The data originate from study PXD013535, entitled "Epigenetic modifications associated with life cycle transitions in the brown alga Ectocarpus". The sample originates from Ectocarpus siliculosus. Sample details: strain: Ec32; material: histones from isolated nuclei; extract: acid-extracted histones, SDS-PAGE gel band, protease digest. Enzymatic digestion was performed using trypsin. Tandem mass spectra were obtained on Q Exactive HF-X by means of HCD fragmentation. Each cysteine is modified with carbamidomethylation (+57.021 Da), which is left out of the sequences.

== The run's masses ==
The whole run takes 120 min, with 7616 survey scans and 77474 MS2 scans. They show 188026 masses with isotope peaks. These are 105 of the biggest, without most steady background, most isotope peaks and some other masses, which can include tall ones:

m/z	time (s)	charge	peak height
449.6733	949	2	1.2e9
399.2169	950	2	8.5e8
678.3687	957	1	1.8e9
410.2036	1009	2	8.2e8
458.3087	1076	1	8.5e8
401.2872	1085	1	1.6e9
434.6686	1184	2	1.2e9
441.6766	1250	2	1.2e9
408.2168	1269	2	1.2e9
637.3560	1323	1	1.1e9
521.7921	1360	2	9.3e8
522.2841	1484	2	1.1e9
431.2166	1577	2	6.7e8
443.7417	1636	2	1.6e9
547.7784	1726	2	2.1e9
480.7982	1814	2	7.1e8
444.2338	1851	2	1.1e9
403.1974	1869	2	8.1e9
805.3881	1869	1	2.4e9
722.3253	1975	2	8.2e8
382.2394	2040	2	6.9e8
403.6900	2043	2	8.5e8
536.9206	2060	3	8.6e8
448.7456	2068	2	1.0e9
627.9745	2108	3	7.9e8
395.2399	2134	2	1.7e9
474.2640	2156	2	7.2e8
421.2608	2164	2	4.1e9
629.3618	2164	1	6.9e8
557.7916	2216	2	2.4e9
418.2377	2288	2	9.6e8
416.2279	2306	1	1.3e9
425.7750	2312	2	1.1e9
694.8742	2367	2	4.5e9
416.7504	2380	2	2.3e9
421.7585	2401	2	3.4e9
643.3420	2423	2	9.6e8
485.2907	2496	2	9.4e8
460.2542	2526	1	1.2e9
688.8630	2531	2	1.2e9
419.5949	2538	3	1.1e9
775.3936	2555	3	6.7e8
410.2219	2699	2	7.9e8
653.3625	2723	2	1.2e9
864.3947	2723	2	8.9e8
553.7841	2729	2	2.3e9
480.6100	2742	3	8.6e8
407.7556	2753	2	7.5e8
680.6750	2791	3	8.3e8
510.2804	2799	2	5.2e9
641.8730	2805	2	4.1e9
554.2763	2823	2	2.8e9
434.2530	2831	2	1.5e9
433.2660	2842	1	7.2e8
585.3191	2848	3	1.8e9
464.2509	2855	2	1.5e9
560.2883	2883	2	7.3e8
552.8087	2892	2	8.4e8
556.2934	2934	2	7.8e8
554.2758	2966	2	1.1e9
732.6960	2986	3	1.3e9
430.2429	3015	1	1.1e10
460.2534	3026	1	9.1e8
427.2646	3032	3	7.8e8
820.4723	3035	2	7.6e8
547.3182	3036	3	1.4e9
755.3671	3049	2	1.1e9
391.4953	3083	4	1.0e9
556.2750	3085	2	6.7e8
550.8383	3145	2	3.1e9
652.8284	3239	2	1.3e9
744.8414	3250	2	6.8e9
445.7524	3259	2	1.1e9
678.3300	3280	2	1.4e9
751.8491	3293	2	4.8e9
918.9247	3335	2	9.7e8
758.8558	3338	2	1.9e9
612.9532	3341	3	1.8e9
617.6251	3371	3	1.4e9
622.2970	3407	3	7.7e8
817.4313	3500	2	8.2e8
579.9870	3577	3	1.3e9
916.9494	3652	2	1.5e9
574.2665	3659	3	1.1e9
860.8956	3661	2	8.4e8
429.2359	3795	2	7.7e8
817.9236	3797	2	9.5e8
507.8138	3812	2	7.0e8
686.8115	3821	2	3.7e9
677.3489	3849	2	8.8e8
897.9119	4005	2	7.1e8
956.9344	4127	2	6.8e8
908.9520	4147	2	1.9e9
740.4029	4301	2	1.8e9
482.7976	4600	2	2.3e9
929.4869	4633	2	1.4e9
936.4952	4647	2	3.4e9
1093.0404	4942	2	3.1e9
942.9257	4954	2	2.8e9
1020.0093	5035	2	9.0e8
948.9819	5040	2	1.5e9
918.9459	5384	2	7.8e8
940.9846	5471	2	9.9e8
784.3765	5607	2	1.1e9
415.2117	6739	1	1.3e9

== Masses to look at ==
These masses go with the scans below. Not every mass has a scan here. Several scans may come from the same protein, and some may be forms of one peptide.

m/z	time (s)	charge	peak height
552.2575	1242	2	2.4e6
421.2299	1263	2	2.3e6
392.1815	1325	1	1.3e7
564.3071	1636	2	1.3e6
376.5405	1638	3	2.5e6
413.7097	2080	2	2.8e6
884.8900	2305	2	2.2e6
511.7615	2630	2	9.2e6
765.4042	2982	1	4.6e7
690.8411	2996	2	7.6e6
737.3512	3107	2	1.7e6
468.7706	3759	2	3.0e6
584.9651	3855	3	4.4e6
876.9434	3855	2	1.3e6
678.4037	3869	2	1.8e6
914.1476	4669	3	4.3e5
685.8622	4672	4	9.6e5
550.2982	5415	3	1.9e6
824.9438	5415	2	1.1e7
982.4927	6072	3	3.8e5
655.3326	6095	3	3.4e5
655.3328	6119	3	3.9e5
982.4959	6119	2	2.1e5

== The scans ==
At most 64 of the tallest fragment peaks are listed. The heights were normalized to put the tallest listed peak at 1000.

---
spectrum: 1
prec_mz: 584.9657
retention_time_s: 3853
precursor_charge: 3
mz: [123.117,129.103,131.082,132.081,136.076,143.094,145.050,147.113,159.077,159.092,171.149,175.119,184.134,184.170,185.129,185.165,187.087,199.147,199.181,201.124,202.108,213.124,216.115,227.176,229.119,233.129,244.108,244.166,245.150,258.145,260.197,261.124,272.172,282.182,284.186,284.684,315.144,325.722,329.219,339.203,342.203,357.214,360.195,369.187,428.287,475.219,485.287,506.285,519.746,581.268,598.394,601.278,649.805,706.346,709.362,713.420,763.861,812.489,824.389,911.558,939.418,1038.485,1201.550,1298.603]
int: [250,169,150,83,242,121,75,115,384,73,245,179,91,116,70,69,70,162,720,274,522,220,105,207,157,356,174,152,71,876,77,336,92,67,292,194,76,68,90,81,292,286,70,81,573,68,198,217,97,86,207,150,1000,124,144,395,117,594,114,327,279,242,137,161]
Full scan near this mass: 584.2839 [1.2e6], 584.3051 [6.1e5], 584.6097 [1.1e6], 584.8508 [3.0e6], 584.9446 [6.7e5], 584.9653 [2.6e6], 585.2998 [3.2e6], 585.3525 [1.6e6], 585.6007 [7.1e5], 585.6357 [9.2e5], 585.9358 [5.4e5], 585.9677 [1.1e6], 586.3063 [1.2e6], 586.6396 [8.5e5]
Best match: LLDLPYVDDKNYER
Assignment confidence: 0.99
From: RPN1 N-terminal domain-containing protein (Esi_0044_0001, D8LN95)
Marked peaks: imm. Y 136.076, y1 175.119, a2 199.181, b2 227.176, b3 342.203, int PYV 360.195, int PYVD 475.219, y8++ 519.746, y4 581.268, y9++ 601.278, y10++ 649.805, y11++ 706.346, y5 709.362, y12++ 763.861, y6 824.389, y7 939.418, y8 1038.485, y9 1201.550, y10 1298.603
Another precursor seems to contribute: SAVVVDGLPALK (2+), giving y1 147.113, b2 159.077, b3 258.145, y2 260.197, b4 357.214, y4 428.287, y6 598.394, y7 713.420, y8 812.489, y9 911.558

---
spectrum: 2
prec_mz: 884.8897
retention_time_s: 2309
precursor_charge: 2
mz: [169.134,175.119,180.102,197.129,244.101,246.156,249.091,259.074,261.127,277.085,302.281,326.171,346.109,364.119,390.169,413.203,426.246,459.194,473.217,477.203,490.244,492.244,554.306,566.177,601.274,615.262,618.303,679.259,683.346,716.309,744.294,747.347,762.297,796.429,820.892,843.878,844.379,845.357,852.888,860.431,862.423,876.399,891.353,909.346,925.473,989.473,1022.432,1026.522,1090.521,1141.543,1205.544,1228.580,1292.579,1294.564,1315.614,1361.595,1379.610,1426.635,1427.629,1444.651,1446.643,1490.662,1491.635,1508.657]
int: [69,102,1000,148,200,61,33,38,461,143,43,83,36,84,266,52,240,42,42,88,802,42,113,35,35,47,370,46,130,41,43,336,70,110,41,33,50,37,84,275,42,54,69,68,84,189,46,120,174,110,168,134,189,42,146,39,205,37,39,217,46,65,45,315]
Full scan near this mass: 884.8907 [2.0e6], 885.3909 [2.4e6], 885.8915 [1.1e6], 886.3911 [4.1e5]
Best match: LM[Oxidation]ESSDTELEQPM[Oxidation]AR
Assignment confidence: 0.99
From: RPN1 N-terminal domain-containing protein (Esi_0044_0001, D8LN95)
Marked peaks: y1 175.119, b2-CH4SO 197.129, y2 246.156, int M[Oxidation]E-CO 249.091, int M[Oxidation]E-H2O 259.074, b2 261.127, int M[Oxidation]E 277.085, b3-CH4SO 326.171, int M[Oxidation]ES-H2O 346.109, int M[Oxidation]ES 364.119, b3 390.169, b4-CH4SO 413.203, y4-CH4SO 426.246, b4-H2O 459.194, y4-NH3 473.217, b4 477.203, y4 490.244, y5-CH4SO 554.306, y5-NH3 601.274, b6-CH4SO 615.262, y5 618.303, b6 679.259, y6-CH4SO 683.346, b7-CH4SO 716.309, y6 747.347, b7-H2O 762.297, y7-CH4SO 796.429, b8-CH4SO 845.357, p-CH4SO++ 852.888, y7 860.431, b8 909.346, y8-CH4SO 925.473, y8 989.473, b9 1022.432, y9-CH4SO 1026.522, y9 1090.521, y10-CH4SO 1141.543, y10 1205.544, y11-CH4SO 1228.580, y11 1292.579, y12-CH4SO 1315.614, y12-H2O 1361.595, y12 1379.610, y13-CH4SO 1444.651, y13-NH3 1491.635, y13 1508.657

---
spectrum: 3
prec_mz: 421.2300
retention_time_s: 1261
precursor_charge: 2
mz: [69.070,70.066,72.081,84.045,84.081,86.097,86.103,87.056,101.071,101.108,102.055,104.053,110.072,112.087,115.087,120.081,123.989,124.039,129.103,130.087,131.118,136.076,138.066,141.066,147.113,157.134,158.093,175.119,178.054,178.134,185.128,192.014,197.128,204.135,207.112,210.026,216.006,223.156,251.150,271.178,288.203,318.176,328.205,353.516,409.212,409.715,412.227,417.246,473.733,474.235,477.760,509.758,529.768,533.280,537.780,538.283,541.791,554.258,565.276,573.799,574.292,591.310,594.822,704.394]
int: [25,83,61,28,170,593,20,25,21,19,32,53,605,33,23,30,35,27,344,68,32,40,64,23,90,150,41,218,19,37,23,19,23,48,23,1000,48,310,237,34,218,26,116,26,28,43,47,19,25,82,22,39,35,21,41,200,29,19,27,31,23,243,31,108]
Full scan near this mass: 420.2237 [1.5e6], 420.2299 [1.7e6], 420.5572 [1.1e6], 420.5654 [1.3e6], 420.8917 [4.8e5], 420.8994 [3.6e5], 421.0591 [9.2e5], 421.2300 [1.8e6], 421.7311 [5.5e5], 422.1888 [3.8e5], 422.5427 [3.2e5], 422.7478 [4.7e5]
Best match: HLSSEIR
Assignment confidence: 0.98
From: RPN1 N-terminal domain-containing protein (Esi_0044_0001, D8LN95)
Marked peaks: imm. E-H2O 84.045, imm. L/I 86.097, imm. E 102.055, imm. H 110.072, imm. R-NH3 112.087, y1-NH3 158.093, y1 175.119, a2 223.156, b2 251.150, y2-NH3 271.178, y2 288.203, p-H2O++ 412.227, y3 417.246, b5 554.258, y5 591.310, y6 704.394

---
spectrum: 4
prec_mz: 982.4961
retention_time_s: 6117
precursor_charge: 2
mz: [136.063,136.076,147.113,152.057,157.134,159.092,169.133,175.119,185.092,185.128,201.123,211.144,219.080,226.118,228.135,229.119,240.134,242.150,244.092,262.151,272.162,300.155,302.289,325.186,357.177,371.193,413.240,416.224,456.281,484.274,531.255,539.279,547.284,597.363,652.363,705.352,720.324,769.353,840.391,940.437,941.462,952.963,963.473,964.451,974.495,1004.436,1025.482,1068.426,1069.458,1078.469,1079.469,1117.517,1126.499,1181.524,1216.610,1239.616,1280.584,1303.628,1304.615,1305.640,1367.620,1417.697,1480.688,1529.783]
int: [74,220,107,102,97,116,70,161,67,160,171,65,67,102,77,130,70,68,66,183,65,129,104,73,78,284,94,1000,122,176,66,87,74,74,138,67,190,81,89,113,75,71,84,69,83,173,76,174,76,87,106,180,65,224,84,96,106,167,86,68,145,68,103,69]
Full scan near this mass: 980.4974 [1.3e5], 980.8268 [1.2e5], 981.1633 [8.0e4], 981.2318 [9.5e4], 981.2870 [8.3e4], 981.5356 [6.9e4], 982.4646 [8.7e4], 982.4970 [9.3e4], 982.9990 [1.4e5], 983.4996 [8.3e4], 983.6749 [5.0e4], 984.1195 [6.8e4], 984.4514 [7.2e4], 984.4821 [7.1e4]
Best match: ALADILSVLAM[Oxidation]TM[Oxidation]ADPGSR
Assignment confidence: 0.99
From: RPN1 N-terminal domain-containing protein (Esi_0044_0001, D8LN95)
Marked peaks: a2 157.134, y1 175.119, b2 185.128, y2 262.151, int LAD 300.155, b4 371.193, int LADI 413.240, y4 416.224, a5 456.281, b5 484.274, y5 531.255, b6 597.363, y10 1068.426, y11 1181.524, y12 1280.584, y13-CH4SO 1303.628, y13 1367.620, y14 1480.688

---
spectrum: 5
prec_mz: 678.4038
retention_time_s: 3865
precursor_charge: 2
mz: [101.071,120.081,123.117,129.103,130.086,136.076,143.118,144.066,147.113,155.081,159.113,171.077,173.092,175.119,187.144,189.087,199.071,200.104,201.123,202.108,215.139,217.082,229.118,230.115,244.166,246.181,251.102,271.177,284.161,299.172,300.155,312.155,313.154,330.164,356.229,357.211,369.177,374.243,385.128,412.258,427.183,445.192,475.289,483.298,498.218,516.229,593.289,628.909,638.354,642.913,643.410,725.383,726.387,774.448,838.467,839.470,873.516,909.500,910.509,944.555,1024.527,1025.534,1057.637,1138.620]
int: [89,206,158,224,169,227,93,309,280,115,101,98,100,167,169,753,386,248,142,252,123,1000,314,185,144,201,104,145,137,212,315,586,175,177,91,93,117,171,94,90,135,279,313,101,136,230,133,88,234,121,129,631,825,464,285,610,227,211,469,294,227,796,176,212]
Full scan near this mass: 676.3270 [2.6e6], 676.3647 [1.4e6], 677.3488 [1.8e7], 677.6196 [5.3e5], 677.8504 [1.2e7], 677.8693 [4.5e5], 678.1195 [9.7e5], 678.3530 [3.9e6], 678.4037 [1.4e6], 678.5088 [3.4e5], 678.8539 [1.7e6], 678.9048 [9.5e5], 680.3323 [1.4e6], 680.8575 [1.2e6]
Best match: AGAVLAVGIVSSGVR
Assignment confidence: 0.90
From: RPN1 N-terminal domain-containing protein (Esi_0044_0001, D8LN95)
Marked peaks: a2 101.071, y1 175.119, b3 200.104, a4 271.177, b4 299.172, b5 412.258, b6 483.298, y8 774.448, y9 873.516, y10 944.555, y11 1057.637
Another precursor seems to contribute: DTLDALSYTQVK (2+), giving y1 147.113, b2 217.082, y2 246.181, b3 330.164, y3 374.243, b4 445.192, y4 475.289, b5 516.229, y5 638.354, y6 725.383, y7 838.467, y8 909.500, y9 1024.527

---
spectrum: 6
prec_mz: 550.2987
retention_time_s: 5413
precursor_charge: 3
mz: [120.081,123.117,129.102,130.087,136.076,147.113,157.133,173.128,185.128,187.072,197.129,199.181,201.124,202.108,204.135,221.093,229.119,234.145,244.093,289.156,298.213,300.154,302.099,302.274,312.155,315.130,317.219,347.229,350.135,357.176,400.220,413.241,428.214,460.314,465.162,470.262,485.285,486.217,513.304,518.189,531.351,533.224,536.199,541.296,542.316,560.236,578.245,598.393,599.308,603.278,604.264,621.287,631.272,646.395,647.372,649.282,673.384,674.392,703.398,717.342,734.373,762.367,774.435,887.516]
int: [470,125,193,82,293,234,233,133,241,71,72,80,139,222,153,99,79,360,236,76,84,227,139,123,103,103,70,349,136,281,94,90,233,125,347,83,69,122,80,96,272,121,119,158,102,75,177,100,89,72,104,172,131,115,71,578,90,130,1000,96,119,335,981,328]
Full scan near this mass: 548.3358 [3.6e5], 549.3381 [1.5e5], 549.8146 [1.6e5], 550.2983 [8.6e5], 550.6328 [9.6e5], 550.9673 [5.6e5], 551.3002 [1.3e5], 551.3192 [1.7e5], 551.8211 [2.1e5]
Best match: YGEDIAILAGDALLSK
Assignment confidence: 0.99
From: Geranylgeranyl pyrophosphate synthase, chloroplast (GGPPS1, D7FWT5)
Marked peaks: y1-H2O 129.102, y1-NH3 130.087, imm. Y 136.076, y1 147.113, int IA-CO 157.133, int LS-CO 173.128, int IA 185.128, int GE 187.072, int LS 201.124, b2 221.093, int DI 229.119, y2 234.145, int AGD 244.093, int IAI 298.213, int DIA 300.154, int GED 302.099, int AGDA 315.130, y3 347.229, b3 350.135, int LAGD 357.176, int DIAI 413.241, y4 460.314, b4 465.162, y5 531.351, b5-H2O 560.236, b5 578.245, a6 621.287, b6-H2O 631.272, b6 649.282, y7 703.398, a7 734.373, b7 762.367, y8 774.435, y9 887.516

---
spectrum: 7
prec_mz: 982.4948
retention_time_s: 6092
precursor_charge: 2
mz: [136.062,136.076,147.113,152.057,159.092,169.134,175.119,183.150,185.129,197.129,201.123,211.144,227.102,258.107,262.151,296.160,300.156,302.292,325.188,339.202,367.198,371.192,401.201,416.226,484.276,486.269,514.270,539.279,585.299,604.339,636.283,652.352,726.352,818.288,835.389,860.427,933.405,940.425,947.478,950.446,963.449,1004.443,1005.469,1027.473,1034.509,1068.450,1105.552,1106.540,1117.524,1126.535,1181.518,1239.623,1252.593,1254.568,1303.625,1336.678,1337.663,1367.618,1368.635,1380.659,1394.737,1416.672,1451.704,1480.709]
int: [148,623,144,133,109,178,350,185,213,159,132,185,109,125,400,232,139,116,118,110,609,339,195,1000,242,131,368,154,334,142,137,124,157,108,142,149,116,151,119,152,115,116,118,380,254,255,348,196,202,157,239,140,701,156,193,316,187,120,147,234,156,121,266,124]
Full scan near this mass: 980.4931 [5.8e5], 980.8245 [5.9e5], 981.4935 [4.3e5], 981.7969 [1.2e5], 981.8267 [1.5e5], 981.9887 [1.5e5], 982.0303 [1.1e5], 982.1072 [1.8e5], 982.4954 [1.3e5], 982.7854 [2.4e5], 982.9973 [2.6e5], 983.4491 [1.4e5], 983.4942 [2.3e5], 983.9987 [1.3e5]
Same precursor as scan 4 and at about the same time. Recurring here: that scan's b5, y1, y2, y4, y10, y11, y13 and y14.
Best match: ALADILSVLAM[Oxidation]TM[Oxidation]ADPGSR
Assignment confidence: 0.99
From: RPN1 N-terminal domain-containing protein (Esi_0044_0001, D8LN95)
Marked peaks: y1 175.119, b2 185.129, y2 262.151, int LAD 300.156, b4 371.192, y4 416.226, b5 484.276, y9-CH4SO 933.405, y10-CH4SO 1004.443, y10 1068.450, y11-CH4SO 1117.524, y11 1181.518, y13-CH4SO 1303.625, y13 1367.618, y14 1480.709

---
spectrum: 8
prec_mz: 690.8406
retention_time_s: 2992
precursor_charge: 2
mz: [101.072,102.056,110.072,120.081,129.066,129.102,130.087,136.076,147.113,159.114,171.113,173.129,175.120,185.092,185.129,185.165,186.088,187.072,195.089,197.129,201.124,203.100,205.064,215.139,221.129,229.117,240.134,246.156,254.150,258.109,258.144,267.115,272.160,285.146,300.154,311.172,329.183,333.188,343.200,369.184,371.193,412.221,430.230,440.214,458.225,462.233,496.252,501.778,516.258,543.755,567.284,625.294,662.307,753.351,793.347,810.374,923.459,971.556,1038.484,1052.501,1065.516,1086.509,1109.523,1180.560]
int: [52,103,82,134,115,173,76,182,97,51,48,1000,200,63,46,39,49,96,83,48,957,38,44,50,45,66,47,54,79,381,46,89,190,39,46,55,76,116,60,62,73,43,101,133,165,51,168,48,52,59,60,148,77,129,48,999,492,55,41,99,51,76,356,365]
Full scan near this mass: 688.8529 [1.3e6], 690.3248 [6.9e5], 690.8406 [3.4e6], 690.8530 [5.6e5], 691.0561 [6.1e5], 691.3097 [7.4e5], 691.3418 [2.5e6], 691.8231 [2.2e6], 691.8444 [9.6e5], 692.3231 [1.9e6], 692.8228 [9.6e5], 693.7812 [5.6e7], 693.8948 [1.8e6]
Best match: SLAGEIGQEYSAR
Assignment confidence: 0.99
From: RPN1 N-terminal domain-containing protein (Esi_0044_0001, D8LN95)
Marked peaks: imm. Q 101.072, imm. E 102.056, int AG 129.066, imm. Y 136.076, int IG 171.113, a2 173.129, y1 175.120, int LA 185.129, int GQ 186.088, int GE 187.072, b2 201.124, y2 246.156, b3-H2O 254.150, int QE 258.109, b3 272.160, int GEI 300.154, b4-H2O 311.172, b4 329.183, y3 333.188, int LAGE 371.193, a5 430.230, b5-H2O 440.214, b5 458.225, y8++ 462.233, y4 496.252, y5 625.294, y6 753.351, y7-NH3 793.347, y7 810.374, y8 923.459, y9 1052.501, y10 1109.523, y11 1180.560

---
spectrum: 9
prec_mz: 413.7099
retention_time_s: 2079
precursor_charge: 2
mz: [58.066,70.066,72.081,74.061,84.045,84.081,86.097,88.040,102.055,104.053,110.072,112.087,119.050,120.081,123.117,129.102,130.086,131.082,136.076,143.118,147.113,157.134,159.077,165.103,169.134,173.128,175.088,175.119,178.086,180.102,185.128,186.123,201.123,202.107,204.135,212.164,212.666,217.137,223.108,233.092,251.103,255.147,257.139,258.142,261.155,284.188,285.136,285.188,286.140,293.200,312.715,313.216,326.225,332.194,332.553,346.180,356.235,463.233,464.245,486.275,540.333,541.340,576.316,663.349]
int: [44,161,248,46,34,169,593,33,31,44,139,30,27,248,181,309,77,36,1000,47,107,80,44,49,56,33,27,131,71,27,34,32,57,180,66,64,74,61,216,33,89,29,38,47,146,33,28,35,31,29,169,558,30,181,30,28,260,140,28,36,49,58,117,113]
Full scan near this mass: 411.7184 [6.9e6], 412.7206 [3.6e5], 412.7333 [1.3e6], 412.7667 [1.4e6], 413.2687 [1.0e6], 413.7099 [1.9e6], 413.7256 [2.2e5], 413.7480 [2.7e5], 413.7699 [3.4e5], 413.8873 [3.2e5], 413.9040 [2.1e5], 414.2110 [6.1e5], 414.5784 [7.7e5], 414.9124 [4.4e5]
Best match: YSLMAGGK
Assignment confidence: 0.99
From: Geranylgeranyl pyrophosphate synthase, chloroplast (GGPPS1, D7FWT5)
Marked peaks: imm. K-NH3 84.081, imm. L/I 86.097, imm. M 104.053, y1-H2O 129.102, y1-NH3 130.086, imm. Y 136.076, y1 147.113, int SL-CO 173.128, y2-H2O 186.123, int SL 201.123, y2 204.135, a2 223.108, b2-H2O 233.092, b2 251.103, y3 261.155, y4 332.194, b3-H2O 346.180, y5 463.233, y6 576.316, y7 663.349

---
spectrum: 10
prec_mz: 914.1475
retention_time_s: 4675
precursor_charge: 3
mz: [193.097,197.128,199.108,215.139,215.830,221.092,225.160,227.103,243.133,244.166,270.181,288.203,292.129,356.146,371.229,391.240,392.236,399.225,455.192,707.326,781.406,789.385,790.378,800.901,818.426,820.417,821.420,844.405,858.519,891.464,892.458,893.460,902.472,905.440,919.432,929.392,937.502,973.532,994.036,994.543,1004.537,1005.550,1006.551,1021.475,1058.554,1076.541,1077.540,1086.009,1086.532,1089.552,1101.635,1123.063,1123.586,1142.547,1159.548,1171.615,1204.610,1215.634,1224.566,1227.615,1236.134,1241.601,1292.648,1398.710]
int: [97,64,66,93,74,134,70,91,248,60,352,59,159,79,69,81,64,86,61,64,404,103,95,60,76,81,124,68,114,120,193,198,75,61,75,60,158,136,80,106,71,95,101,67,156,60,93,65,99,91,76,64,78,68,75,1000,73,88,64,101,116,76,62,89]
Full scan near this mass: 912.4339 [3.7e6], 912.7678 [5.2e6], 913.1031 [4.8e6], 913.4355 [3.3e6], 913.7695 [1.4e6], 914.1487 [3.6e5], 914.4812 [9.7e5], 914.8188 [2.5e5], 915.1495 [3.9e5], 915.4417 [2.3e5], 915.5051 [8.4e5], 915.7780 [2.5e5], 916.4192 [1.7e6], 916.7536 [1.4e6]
Best match: GVLEPEELSEEDKALKDGLELAVTR
Assignment confidence: 0.90
From: RPN1 N-terminal domain-containing protein (Esi_0044_0001, D8LN95)
Marked peaks: b3 270.181, int EPE 356.146, a4 371.229, y7-H2O++ 392.236, b4 399.225, b15++ 820.417, y8 858.519, y17++ 937.502, y9 973.532, y18++ 994.036, y18++ M+1 994.543, y19++ 1058.554, y10 1101.635, y20++ 1123.063, y21++ 1171.615, y22-NH3++ 1227.615, y22++ 1236.134, y23++ 1292.648

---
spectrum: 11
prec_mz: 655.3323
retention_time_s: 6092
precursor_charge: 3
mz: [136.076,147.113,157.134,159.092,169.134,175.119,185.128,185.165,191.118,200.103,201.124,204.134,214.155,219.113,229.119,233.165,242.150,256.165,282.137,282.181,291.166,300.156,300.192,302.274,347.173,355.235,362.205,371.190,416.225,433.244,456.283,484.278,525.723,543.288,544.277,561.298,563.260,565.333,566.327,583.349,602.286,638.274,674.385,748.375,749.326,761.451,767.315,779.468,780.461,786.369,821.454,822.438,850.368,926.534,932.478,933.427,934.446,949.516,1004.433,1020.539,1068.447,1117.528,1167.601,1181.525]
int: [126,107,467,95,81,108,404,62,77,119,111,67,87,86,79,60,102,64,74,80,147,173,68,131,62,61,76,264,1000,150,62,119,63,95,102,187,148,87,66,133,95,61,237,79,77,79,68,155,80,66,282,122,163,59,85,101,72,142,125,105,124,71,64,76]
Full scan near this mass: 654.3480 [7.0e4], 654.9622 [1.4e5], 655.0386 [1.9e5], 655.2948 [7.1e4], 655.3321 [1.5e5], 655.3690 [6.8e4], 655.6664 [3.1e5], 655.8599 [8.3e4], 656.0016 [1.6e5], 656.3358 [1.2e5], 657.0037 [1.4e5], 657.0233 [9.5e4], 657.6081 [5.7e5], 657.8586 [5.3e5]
The same neutral mass as scan 7, at another charge and at about the same time. Recurring here: scan 7's b2, b4, b5, y1, y4, y10 and y11.
Best match: ALADILSVLAM[Oxidation]TM[Oxidation]ADPGSR
Assignment confidence: 0.99
From: RPN1 N-terminal domain-containing protein (Esi_0044_0001, D8LN95)
Marked peaks: a2 157.134, y1 175.119, b2 185.128, y4-NH3++ 200.103, b3 256.165, int LSV-H2O 282.181, int LAD 300.156, int LSV 300.192, b4 371.190, y4 416.225, a5 456.283, b5 484.278, y10-H2O++ 525.723, y6 602.286, y7 749.326, y8-CH4SO 786.369, y8 850.368, y10 1068.447, y11-CH4SO 1117.528, y11 1181.525

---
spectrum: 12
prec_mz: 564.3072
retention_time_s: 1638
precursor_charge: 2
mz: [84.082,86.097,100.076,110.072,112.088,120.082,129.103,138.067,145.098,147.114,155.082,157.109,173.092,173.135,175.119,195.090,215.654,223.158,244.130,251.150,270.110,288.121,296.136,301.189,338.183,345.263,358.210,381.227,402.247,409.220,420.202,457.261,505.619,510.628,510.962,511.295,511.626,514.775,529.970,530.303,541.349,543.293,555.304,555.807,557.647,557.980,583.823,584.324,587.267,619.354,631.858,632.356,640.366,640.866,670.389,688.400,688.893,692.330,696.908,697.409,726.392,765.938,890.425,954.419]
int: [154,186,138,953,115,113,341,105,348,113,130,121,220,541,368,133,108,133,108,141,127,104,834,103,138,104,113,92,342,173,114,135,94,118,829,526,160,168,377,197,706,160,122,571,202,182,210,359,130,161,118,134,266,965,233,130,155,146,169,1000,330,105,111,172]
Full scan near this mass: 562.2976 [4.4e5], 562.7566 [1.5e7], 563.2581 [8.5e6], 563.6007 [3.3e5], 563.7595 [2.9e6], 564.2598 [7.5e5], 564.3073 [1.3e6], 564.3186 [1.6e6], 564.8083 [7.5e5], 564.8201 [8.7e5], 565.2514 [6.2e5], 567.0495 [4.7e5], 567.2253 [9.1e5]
Best match: VDDKEPGIVR
Assignment confidence: 0.90
From: RPN1 N-terminal domain-containing protein (Esi_0044_0001, D8LN95)
Marked peaks: imm. K-NH3 84.082, imm. L/I 86.097, imm. R-NH3 112.088, y1-H2O 157.109, y1 175.119, y8++ 457.261, y9++ 514.775, y5 541.349, p-H2O++ 555.304, b5 587.267, y6 670.389
Another precursor seems to contribute: ATDFM[Oxidation]ANGPGK (2+), giving y1 147.114, b2 173.092, b3 288.121, y3 301.189, y4 358.210, y6 543.293

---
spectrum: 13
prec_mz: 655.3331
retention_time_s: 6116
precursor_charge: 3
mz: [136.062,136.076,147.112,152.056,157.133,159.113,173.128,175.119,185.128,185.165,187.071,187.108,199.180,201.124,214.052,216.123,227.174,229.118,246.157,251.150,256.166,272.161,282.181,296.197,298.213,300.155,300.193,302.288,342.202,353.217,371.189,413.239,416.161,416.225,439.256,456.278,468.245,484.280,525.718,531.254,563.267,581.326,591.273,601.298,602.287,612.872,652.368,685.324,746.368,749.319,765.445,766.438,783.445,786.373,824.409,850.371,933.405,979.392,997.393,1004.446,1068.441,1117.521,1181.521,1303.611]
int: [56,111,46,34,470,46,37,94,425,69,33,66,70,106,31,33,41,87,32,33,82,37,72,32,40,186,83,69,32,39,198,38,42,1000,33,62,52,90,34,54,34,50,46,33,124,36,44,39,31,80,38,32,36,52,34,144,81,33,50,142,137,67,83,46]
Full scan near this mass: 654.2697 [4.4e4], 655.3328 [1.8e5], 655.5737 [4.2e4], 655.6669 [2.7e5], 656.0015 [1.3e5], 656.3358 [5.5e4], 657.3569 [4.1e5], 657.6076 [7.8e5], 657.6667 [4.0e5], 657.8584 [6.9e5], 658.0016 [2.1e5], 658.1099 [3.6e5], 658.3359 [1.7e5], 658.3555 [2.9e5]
The same neutral mass as scan 4, in a different charge state and at about the same time. Shared peaks include that scan's b2, b4, b5, y1, y4, y5, y10 and y11.
Best match: ALADILSVLAM[Oxidation]TM[Oxidation]ADPGSR
Assignment confidence: 0.99
From: RPN1 N-terminal domain-containing protein (Esi_0044_0001, D8LN95)
Marked peaks: a2 157.133, int SV-CO 159.113, int LS-CO 173.128, y1 175.119, b2 185.128, int AD 187.071, int SV 187.108, int IL-CO 199.180, int LS 201.124, int IL 227.174, int DI 229.118, b3 256.166, int LSV-H2O 282.181, int LAD 300.155, int LSV 300.193, int DIL 342.202, b4 371.189, int LADI 413.239, y4 416.225, a5 456.278, b5 484.280, y10-H2O++ 525.718, y5 531.254, y11++ 591.273, y6 602.287, y7-CH4SO 685.324, y7 749.319, b8-H2O 765.445, y8-CH4SO 786.373, y8 850.371, y9-CH4SO 933.405, y9-H2O 979.392, y9 997.393, y10-CH4SO 1004.446, y10 1068.441, y11-CH4SO 1117.521, y11 1181.521

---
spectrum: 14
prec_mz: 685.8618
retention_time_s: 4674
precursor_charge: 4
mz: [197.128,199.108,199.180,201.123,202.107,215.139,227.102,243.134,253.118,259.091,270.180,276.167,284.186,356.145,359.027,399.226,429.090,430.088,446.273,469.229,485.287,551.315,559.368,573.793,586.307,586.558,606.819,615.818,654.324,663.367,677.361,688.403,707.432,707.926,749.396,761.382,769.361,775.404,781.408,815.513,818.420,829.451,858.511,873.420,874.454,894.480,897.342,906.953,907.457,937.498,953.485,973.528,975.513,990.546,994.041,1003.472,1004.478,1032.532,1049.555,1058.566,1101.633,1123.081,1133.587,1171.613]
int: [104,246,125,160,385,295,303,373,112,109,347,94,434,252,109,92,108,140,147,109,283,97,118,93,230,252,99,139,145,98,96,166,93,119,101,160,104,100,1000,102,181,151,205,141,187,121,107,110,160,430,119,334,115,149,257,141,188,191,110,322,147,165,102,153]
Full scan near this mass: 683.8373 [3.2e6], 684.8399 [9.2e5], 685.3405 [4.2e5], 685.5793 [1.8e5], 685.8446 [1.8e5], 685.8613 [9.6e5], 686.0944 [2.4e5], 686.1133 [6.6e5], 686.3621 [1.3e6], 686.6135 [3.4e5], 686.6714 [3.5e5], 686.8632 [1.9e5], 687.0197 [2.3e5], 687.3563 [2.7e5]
The same neutral mass as scan 10, in a different charge state and at about the same time. Shared peaks include that scan's y8, y9, y10, y17++, y18++, y19++, y20++ and y21++.
Best match: GVLEPEELSEEDKALKDGLELAVTR
Assignment confidence: 0.99
From: RPN1 N-terminal domain-containing protein (Esi_0044_0001, D8LN95)
Marked peaks: b3 270.180, y2 276.167, int EPE 356.145, b4 399.226, y4 446.273, int LEPE 469.229, y10++ 551.315, y6 688.403, y13++ 707.432, y21+++ 781.408, y15++ 829.451, y8 858.511, y17++ 937.498, y9 973.528, y18++ 994.041, y19-H2O++ 1049.555, y19++ 1058.566, y10 1101.633, y20++ 1123.081, y21++ 1171.613

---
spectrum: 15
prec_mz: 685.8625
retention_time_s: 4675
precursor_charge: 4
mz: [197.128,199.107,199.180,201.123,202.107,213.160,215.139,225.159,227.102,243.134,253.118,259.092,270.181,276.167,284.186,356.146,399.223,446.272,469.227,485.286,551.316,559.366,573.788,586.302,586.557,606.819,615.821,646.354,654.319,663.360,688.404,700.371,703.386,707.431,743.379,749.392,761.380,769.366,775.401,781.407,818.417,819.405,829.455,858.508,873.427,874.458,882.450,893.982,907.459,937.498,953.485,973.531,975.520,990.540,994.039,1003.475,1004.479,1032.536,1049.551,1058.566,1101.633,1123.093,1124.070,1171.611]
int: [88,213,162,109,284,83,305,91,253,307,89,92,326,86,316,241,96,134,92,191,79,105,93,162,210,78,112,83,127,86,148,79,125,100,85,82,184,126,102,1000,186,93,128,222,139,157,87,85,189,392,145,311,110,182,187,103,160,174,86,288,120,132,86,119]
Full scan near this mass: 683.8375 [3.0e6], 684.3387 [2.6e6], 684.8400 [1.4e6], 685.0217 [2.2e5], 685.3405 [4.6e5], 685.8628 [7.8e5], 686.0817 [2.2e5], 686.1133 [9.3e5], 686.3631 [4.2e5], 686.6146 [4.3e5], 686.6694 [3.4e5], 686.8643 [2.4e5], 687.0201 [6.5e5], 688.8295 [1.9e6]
Same neutral mass as scan 10, at another charge and at about the same time. Recurring here: that scan's b4, y8, y9, y10, y17++, y18++, y19++ and y21++.
Best match: GVLEPEELSEEDKALKDGLELAVTR
Assignment confidence: 0.99
From: RPN1 N-terminal domain-containing protein (Esi_0044_0001, D8LN95)
Marked peaks: b3 270.181, y2 276.167, int EPE 356.146, b4 399.223, y4 446.272, int LEPE 469.227, y10++ 551.316, y6 688.404, y13++ 707.431, y21+++ 781.407, y15++ 829.455, y8 858.508, y16++ 893.982, y17++ 937.498, y9 973.531, y18++ 994.039, y19-H2O++ 1049.551, y19++ 1058.566, y10 1101.633, y20++ 1123.093, y21++ 1171.611

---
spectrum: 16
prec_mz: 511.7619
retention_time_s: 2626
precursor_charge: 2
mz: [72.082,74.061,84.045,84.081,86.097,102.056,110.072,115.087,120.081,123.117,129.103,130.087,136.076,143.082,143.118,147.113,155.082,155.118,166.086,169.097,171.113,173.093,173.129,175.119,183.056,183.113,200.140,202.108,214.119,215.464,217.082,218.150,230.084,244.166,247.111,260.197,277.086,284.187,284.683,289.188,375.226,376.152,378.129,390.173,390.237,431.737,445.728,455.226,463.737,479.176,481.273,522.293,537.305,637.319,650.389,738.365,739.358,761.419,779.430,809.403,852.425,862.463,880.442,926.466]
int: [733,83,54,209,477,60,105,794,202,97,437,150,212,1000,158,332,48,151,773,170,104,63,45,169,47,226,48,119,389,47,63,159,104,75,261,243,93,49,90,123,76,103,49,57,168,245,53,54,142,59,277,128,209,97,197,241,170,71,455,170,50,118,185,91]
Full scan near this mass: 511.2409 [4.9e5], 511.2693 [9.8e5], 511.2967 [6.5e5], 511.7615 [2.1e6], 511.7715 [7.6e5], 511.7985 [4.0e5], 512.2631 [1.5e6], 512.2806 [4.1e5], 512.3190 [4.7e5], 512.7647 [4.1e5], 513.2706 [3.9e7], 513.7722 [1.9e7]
Best match: AAAATDFDLK
Assignment confidence: 0.99
From: Geranylgeranyl pyrophosphate synthase, chloroplast (GGPPS1, D7FWT5)
Marked peaks: imm. T 74.061, imm. K-NH3 84.081, imm. L/I 86.097, a2 115.087, imm. F 120.081, y1-H2O 129.103, y1-NH3 130.087, b2 143.082, y1 147.113, b3 214.119, y2 260.197, y3 375.226, int DFD 378.129, int TDFD 479.176, y4 522.293, y5 637.319, y6 738.365, y7 809.403, y8 880.442

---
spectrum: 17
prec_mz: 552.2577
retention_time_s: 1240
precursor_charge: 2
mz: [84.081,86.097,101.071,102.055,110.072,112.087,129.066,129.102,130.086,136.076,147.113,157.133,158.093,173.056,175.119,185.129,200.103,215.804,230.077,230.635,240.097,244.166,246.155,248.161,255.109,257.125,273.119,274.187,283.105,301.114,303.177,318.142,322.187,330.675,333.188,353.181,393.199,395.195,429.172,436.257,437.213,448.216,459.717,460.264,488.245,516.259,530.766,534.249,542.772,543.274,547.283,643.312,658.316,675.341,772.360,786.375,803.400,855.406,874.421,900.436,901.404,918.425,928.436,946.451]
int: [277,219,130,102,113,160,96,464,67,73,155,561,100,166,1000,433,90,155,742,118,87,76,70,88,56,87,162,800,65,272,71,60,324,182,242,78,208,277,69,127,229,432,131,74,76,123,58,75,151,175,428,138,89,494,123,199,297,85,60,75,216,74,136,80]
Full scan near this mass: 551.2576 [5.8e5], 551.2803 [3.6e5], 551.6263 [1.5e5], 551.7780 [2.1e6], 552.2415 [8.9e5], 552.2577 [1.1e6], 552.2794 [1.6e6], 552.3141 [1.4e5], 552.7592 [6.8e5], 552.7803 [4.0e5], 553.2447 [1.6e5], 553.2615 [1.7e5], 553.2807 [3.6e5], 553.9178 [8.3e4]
Best match: DGGAQQVDSAR
Assignment confidence: 0.99
From: RPN1 N-terminal domain-containing protein (Esi_0044_0001, D8LN95)
Marked peaks: imm. Q 101.071, imm. R-NH3 112.087, y1-NH3 158.093, b2 173.056, y1 175.119, b3 230.077, y2 246.155, int GAQ 257.125, a4 273.119, b4-H2O 283.105, b4 301.114, y3 333.188, y7-H2O++ 393.199, b5 429.172, y4 448.216, y5 547.283, y6-NH3 658.316, y6 675.341, y7-NH3 786.375, y7 803.400

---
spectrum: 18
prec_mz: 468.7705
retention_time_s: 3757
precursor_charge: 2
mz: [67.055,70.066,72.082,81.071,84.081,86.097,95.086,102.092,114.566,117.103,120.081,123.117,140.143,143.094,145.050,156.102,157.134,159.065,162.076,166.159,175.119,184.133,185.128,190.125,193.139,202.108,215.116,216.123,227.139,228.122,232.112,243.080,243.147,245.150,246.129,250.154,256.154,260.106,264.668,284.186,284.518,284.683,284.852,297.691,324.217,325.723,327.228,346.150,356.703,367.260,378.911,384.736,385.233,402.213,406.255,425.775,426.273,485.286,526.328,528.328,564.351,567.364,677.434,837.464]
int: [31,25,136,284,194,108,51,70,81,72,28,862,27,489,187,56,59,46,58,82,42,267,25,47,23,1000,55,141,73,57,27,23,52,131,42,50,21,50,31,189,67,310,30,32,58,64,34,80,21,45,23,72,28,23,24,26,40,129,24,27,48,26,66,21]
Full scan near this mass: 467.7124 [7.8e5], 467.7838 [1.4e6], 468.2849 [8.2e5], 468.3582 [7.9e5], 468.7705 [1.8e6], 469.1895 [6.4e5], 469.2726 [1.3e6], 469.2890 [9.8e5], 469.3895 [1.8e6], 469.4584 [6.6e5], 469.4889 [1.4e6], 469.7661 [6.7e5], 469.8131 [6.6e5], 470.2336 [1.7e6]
Best match: VCLYLLR
Assignment confidence: 0.90
From: RPN1 N-terminal domain-containing protein (Esi_0044_0001, D8LN95)
Marked peaks: imm. V 72.082, imm. L/I 86.097, y1 175.119, a2 232.112, b2 260.106, y4 564.351, y5 677.434, y6 837.464

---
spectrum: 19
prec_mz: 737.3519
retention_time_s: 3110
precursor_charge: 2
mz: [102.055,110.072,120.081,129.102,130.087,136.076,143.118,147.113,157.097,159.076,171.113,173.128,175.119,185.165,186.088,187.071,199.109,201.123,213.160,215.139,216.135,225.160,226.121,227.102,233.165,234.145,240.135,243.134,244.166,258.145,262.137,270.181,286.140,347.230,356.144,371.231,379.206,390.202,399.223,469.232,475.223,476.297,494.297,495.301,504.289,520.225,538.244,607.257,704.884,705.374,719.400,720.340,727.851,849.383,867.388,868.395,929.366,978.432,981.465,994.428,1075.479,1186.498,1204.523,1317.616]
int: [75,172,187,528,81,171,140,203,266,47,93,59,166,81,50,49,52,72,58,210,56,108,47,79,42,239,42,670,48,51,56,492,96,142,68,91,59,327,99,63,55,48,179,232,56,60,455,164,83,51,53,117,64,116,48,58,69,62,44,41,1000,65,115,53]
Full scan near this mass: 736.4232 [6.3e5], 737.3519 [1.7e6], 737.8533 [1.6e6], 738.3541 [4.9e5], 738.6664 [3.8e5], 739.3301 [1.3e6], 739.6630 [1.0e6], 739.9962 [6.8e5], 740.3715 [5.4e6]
Against scan 14, this peptide measures about 1266.73 Da lighter. The peaks in common include that scan's b3 and b4. Shifted by that mass, divided by the ion's charge: that scan's y21++ to 538.244 (y9++ here).
Best match: GVLEPEELSEEDK
Assignment confidence: 0.99
From: RPN1 N-terminal domain-containing protein (Esi_0044_0001, D8LN95)
Marked peaks: imm. E 102.055, a2 129.102, y1-NH3 130.087, y1 147.113, b2 157.097, int LS-CO 173.128, int VL-CO 185.165, int EP-CO 199.109, int LS 201.123, int VL 213.160, int LE-CO 215.139, int EP 227.102, int LE 243.134, y2 262.137, b3 270.181, int EPE 356.144, a4 371.231, b4 399.223, int LEPE 469.232, y4 520.225, y9++ 538.244, y5 607.257, y6 720.340, y7 849.383, y8 978.432, y9 1075.479, y10 1204.523, y11 1317.616

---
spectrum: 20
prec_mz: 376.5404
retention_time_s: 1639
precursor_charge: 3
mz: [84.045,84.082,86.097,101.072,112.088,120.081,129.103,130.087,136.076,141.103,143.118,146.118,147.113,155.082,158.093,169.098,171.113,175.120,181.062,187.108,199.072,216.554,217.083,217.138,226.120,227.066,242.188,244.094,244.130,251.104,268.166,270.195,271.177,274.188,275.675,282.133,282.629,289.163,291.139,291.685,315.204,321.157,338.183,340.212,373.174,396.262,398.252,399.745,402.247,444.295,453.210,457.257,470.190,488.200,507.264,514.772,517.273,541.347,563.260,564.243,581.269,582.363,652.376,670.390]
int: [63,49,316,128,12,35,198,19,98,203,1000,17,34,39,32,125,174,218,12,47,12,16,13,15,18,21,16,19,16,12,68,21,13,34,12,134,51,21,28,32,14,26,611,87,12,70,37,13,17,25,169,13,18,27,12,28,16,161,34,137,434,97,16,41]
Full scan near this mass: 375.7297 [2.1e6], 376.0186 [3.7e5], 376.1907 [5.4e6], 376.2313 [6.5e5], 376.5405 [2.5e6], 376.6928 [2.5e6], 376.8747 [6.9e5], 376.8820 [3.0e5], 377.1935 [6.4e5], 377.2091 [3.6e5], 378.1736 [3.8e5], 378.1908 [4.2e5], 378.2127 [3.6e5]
Same neutral mass as scan 12, in a different charge state and at about the same time. Shared peaks include scan 12's y1, y5, y6, y8++ and y9++.
Best match: VDDKEPGIVR
Assignment confidence: 0.99
From: RPN1 N-terminal domain-containing protein (Esi_0044_0001, D8LN95)
Marked peaks: imm. E-H2O 84.045, imm. K-NH3 84.082, imm. L/I 86.097, imm. R-NH3 112.088, y1-NH3 158.093, y1 175.120, a2 187.108, y5++ 271.177, y2 274.188, y7++ 399.745, y4 444.295, y8++ 457.257, y9++ 514.772, y5 541.347, y6-H2O 652.376, y6 670.390

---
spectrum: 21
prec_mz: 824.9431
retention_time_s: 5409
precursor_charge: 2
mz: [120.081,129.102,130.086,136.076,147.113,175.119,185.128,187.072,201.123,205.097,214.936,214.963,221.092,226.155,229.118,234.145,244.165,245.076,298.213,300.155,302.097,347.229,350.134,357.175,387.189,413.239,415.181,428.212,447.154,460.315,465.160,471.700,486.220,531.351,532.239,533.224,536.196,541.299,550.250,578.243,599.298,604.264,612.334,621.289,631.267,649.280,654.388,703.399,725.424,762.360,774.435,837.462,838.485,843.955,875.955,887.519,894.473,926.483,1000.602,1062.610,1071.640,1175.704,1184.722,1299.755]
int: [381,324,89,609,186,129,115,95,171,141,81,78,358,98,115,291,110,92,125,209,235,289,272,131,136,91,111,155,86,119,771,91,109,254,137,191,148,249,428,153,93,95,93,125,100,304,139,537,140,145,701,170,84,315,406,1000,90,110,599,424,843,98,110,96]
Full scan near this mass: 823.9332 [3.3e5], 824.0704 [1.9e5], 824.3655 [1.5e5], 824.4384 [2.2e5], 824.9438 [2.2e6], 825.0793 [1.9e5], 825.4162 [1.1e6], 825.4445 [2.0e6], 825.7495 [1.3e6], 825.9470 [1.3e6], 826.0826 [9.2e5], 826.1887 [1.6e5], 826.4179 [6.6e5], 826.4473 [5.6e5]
Same neutral mass as scan 6, at another charge and at about the same time. Shared peaks include scan 6's y1, y2, y3, y4, y5, y7, y8 and y9.
Best match: YGEDIAILAGDALLSK
Assignment confidence: 0.99
From: Geranylgeranyl pyrophosphate synthase, chloroplast (GGPPS1, D7FWT5)
Marked peaks: y1-H2O 129.102, y1-NH3 130.086, imm. Y 136.076, y1 147.113, int IA 185.128, int GE 187.072, int LS 201.123, b2 221.092, int DI 229.118, y2 234.145, int ED 245.076, int IAI 298.213, int DIA 300.155, int GED 302.097, y3 347.229, b3 350.134, int LAGD 357.175, int DIAI 413.239, int GEDI 415.181, b4-H2O 447.154, y4 460.315, b4 465.160, y5 531.351, a5 550.250, b5 578.243, a6 621.289, b6-H2O 631.267, b6 649.280, y7 703.399, b7 762.360, y8 774.435, y9 887.519, y10 1000.602, y11 1071.640, y12 1184.722, y13 1299.755

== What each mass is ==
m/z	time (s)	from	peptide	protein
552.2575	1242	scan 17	DGGAQQVDSAR	RPN1 N-terminal domain-containing protein (D8LN95)
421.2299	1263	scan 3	HLSSEIR	RPN1 N-terminal domain-containing protein (D8LN95)
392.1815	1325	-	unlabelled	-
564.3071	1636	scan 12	VDDKEPGIVR	RPN1 N-terminal domain-containing protein (D8LN95)
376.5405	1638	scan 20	VDDKEPGIVR	RPN1 N-terminal domain-containing protein (D8LN95)
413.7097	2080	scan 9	YSLMAGGK	GGPPS1
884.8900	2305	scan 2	LM[Oxidation]ESSDTELEQPM[Oxidation]AR	RPN1 N-terminal domain-containing protein (D8LN95)
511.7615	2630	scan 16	AAAATDFDLK	GGPPS1
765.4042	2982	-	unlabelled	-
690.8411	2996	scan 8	SLAGEIGQEYSAR	RPN1 N-terminal domain-containing protein (D8LN95)
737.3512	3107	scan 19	GVLEPEELSEEDK	RPN1 N-terminal domain-containing protein (D8LN95)
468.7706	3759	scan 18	VCLYLLR	RPN1 N-terminal domain-containing protein (D8LN95)
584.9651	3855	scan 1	LLDLPYVDDKNYER	RPN1 N-terminal domain-containing protein (D8LN95)
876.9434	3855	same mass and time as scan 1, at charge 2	LLDLPYVDDKNYER	RPN1 N-terminal domain-containing protein (D8LN95)
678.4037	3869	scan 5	AGAVLAVGIVSSGVR	RPN1 N-terminal domain-containing protein (D8LN95)
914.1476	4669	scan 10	GVLEPEELSEEDKALKDGLELAVTR	RPN1 N-terminal domain-containing protein (D8LN95)
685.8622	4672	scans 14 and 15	GVLEPEELSEEDKALKDGLELAVTR	RPN1 N-terminal domain-containing protein (D8LN95)
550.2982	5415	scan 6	YGEDIAILAGDALLSK	GGPPS1
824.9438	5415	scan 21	YGEDIAILAGDALLSK	GGPPS1
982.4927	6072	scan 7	ALADILSVLAM[Oxidation]TM[Oxidation]ADPGSR	RPN1 N-terminal domain-containing protein (D8LN95)
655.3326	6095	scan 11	ALADILSVLAM[Oxidation]TM[Oxidation]ADPGSR	RPN1 N-terminal domain-containing protein (D8LN95)
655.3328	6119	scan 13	ALADILSVLAM[Oxidation]TM[Oxidation]ADPGSR	RPN1 N-terminal domain-containing protein (D8LN95)
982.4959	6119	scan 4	ALADILSVLAM[Oxidation]TM[Oxidation]ADPGSR	RPN1 N-terminal domain-containing protein (D8LN95)

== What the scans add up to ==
- Scans 1, 2, 3, 4, 5, 7, 8, 10, 11, 12, 13, 14, 15, 17, 18, 19 and 20: 11 peptides of RPN1 N-terminal domain-containing protein (Esi_0044_0001, D8LN95). These scans cover residues 61-95, 100-106, 185-203, 227-239, 303-323, 449-459, 532-546 and 633-647 of its 670 residues.
- Scans 6, 9, 16 and 21: 3 peptides of Geranylgeranyl pyrophosphate synthase, chloroplast (GGPPS1, D7FWT5). These scans cover residues 63-72, 147-154 and 214-229 of its 254 residues.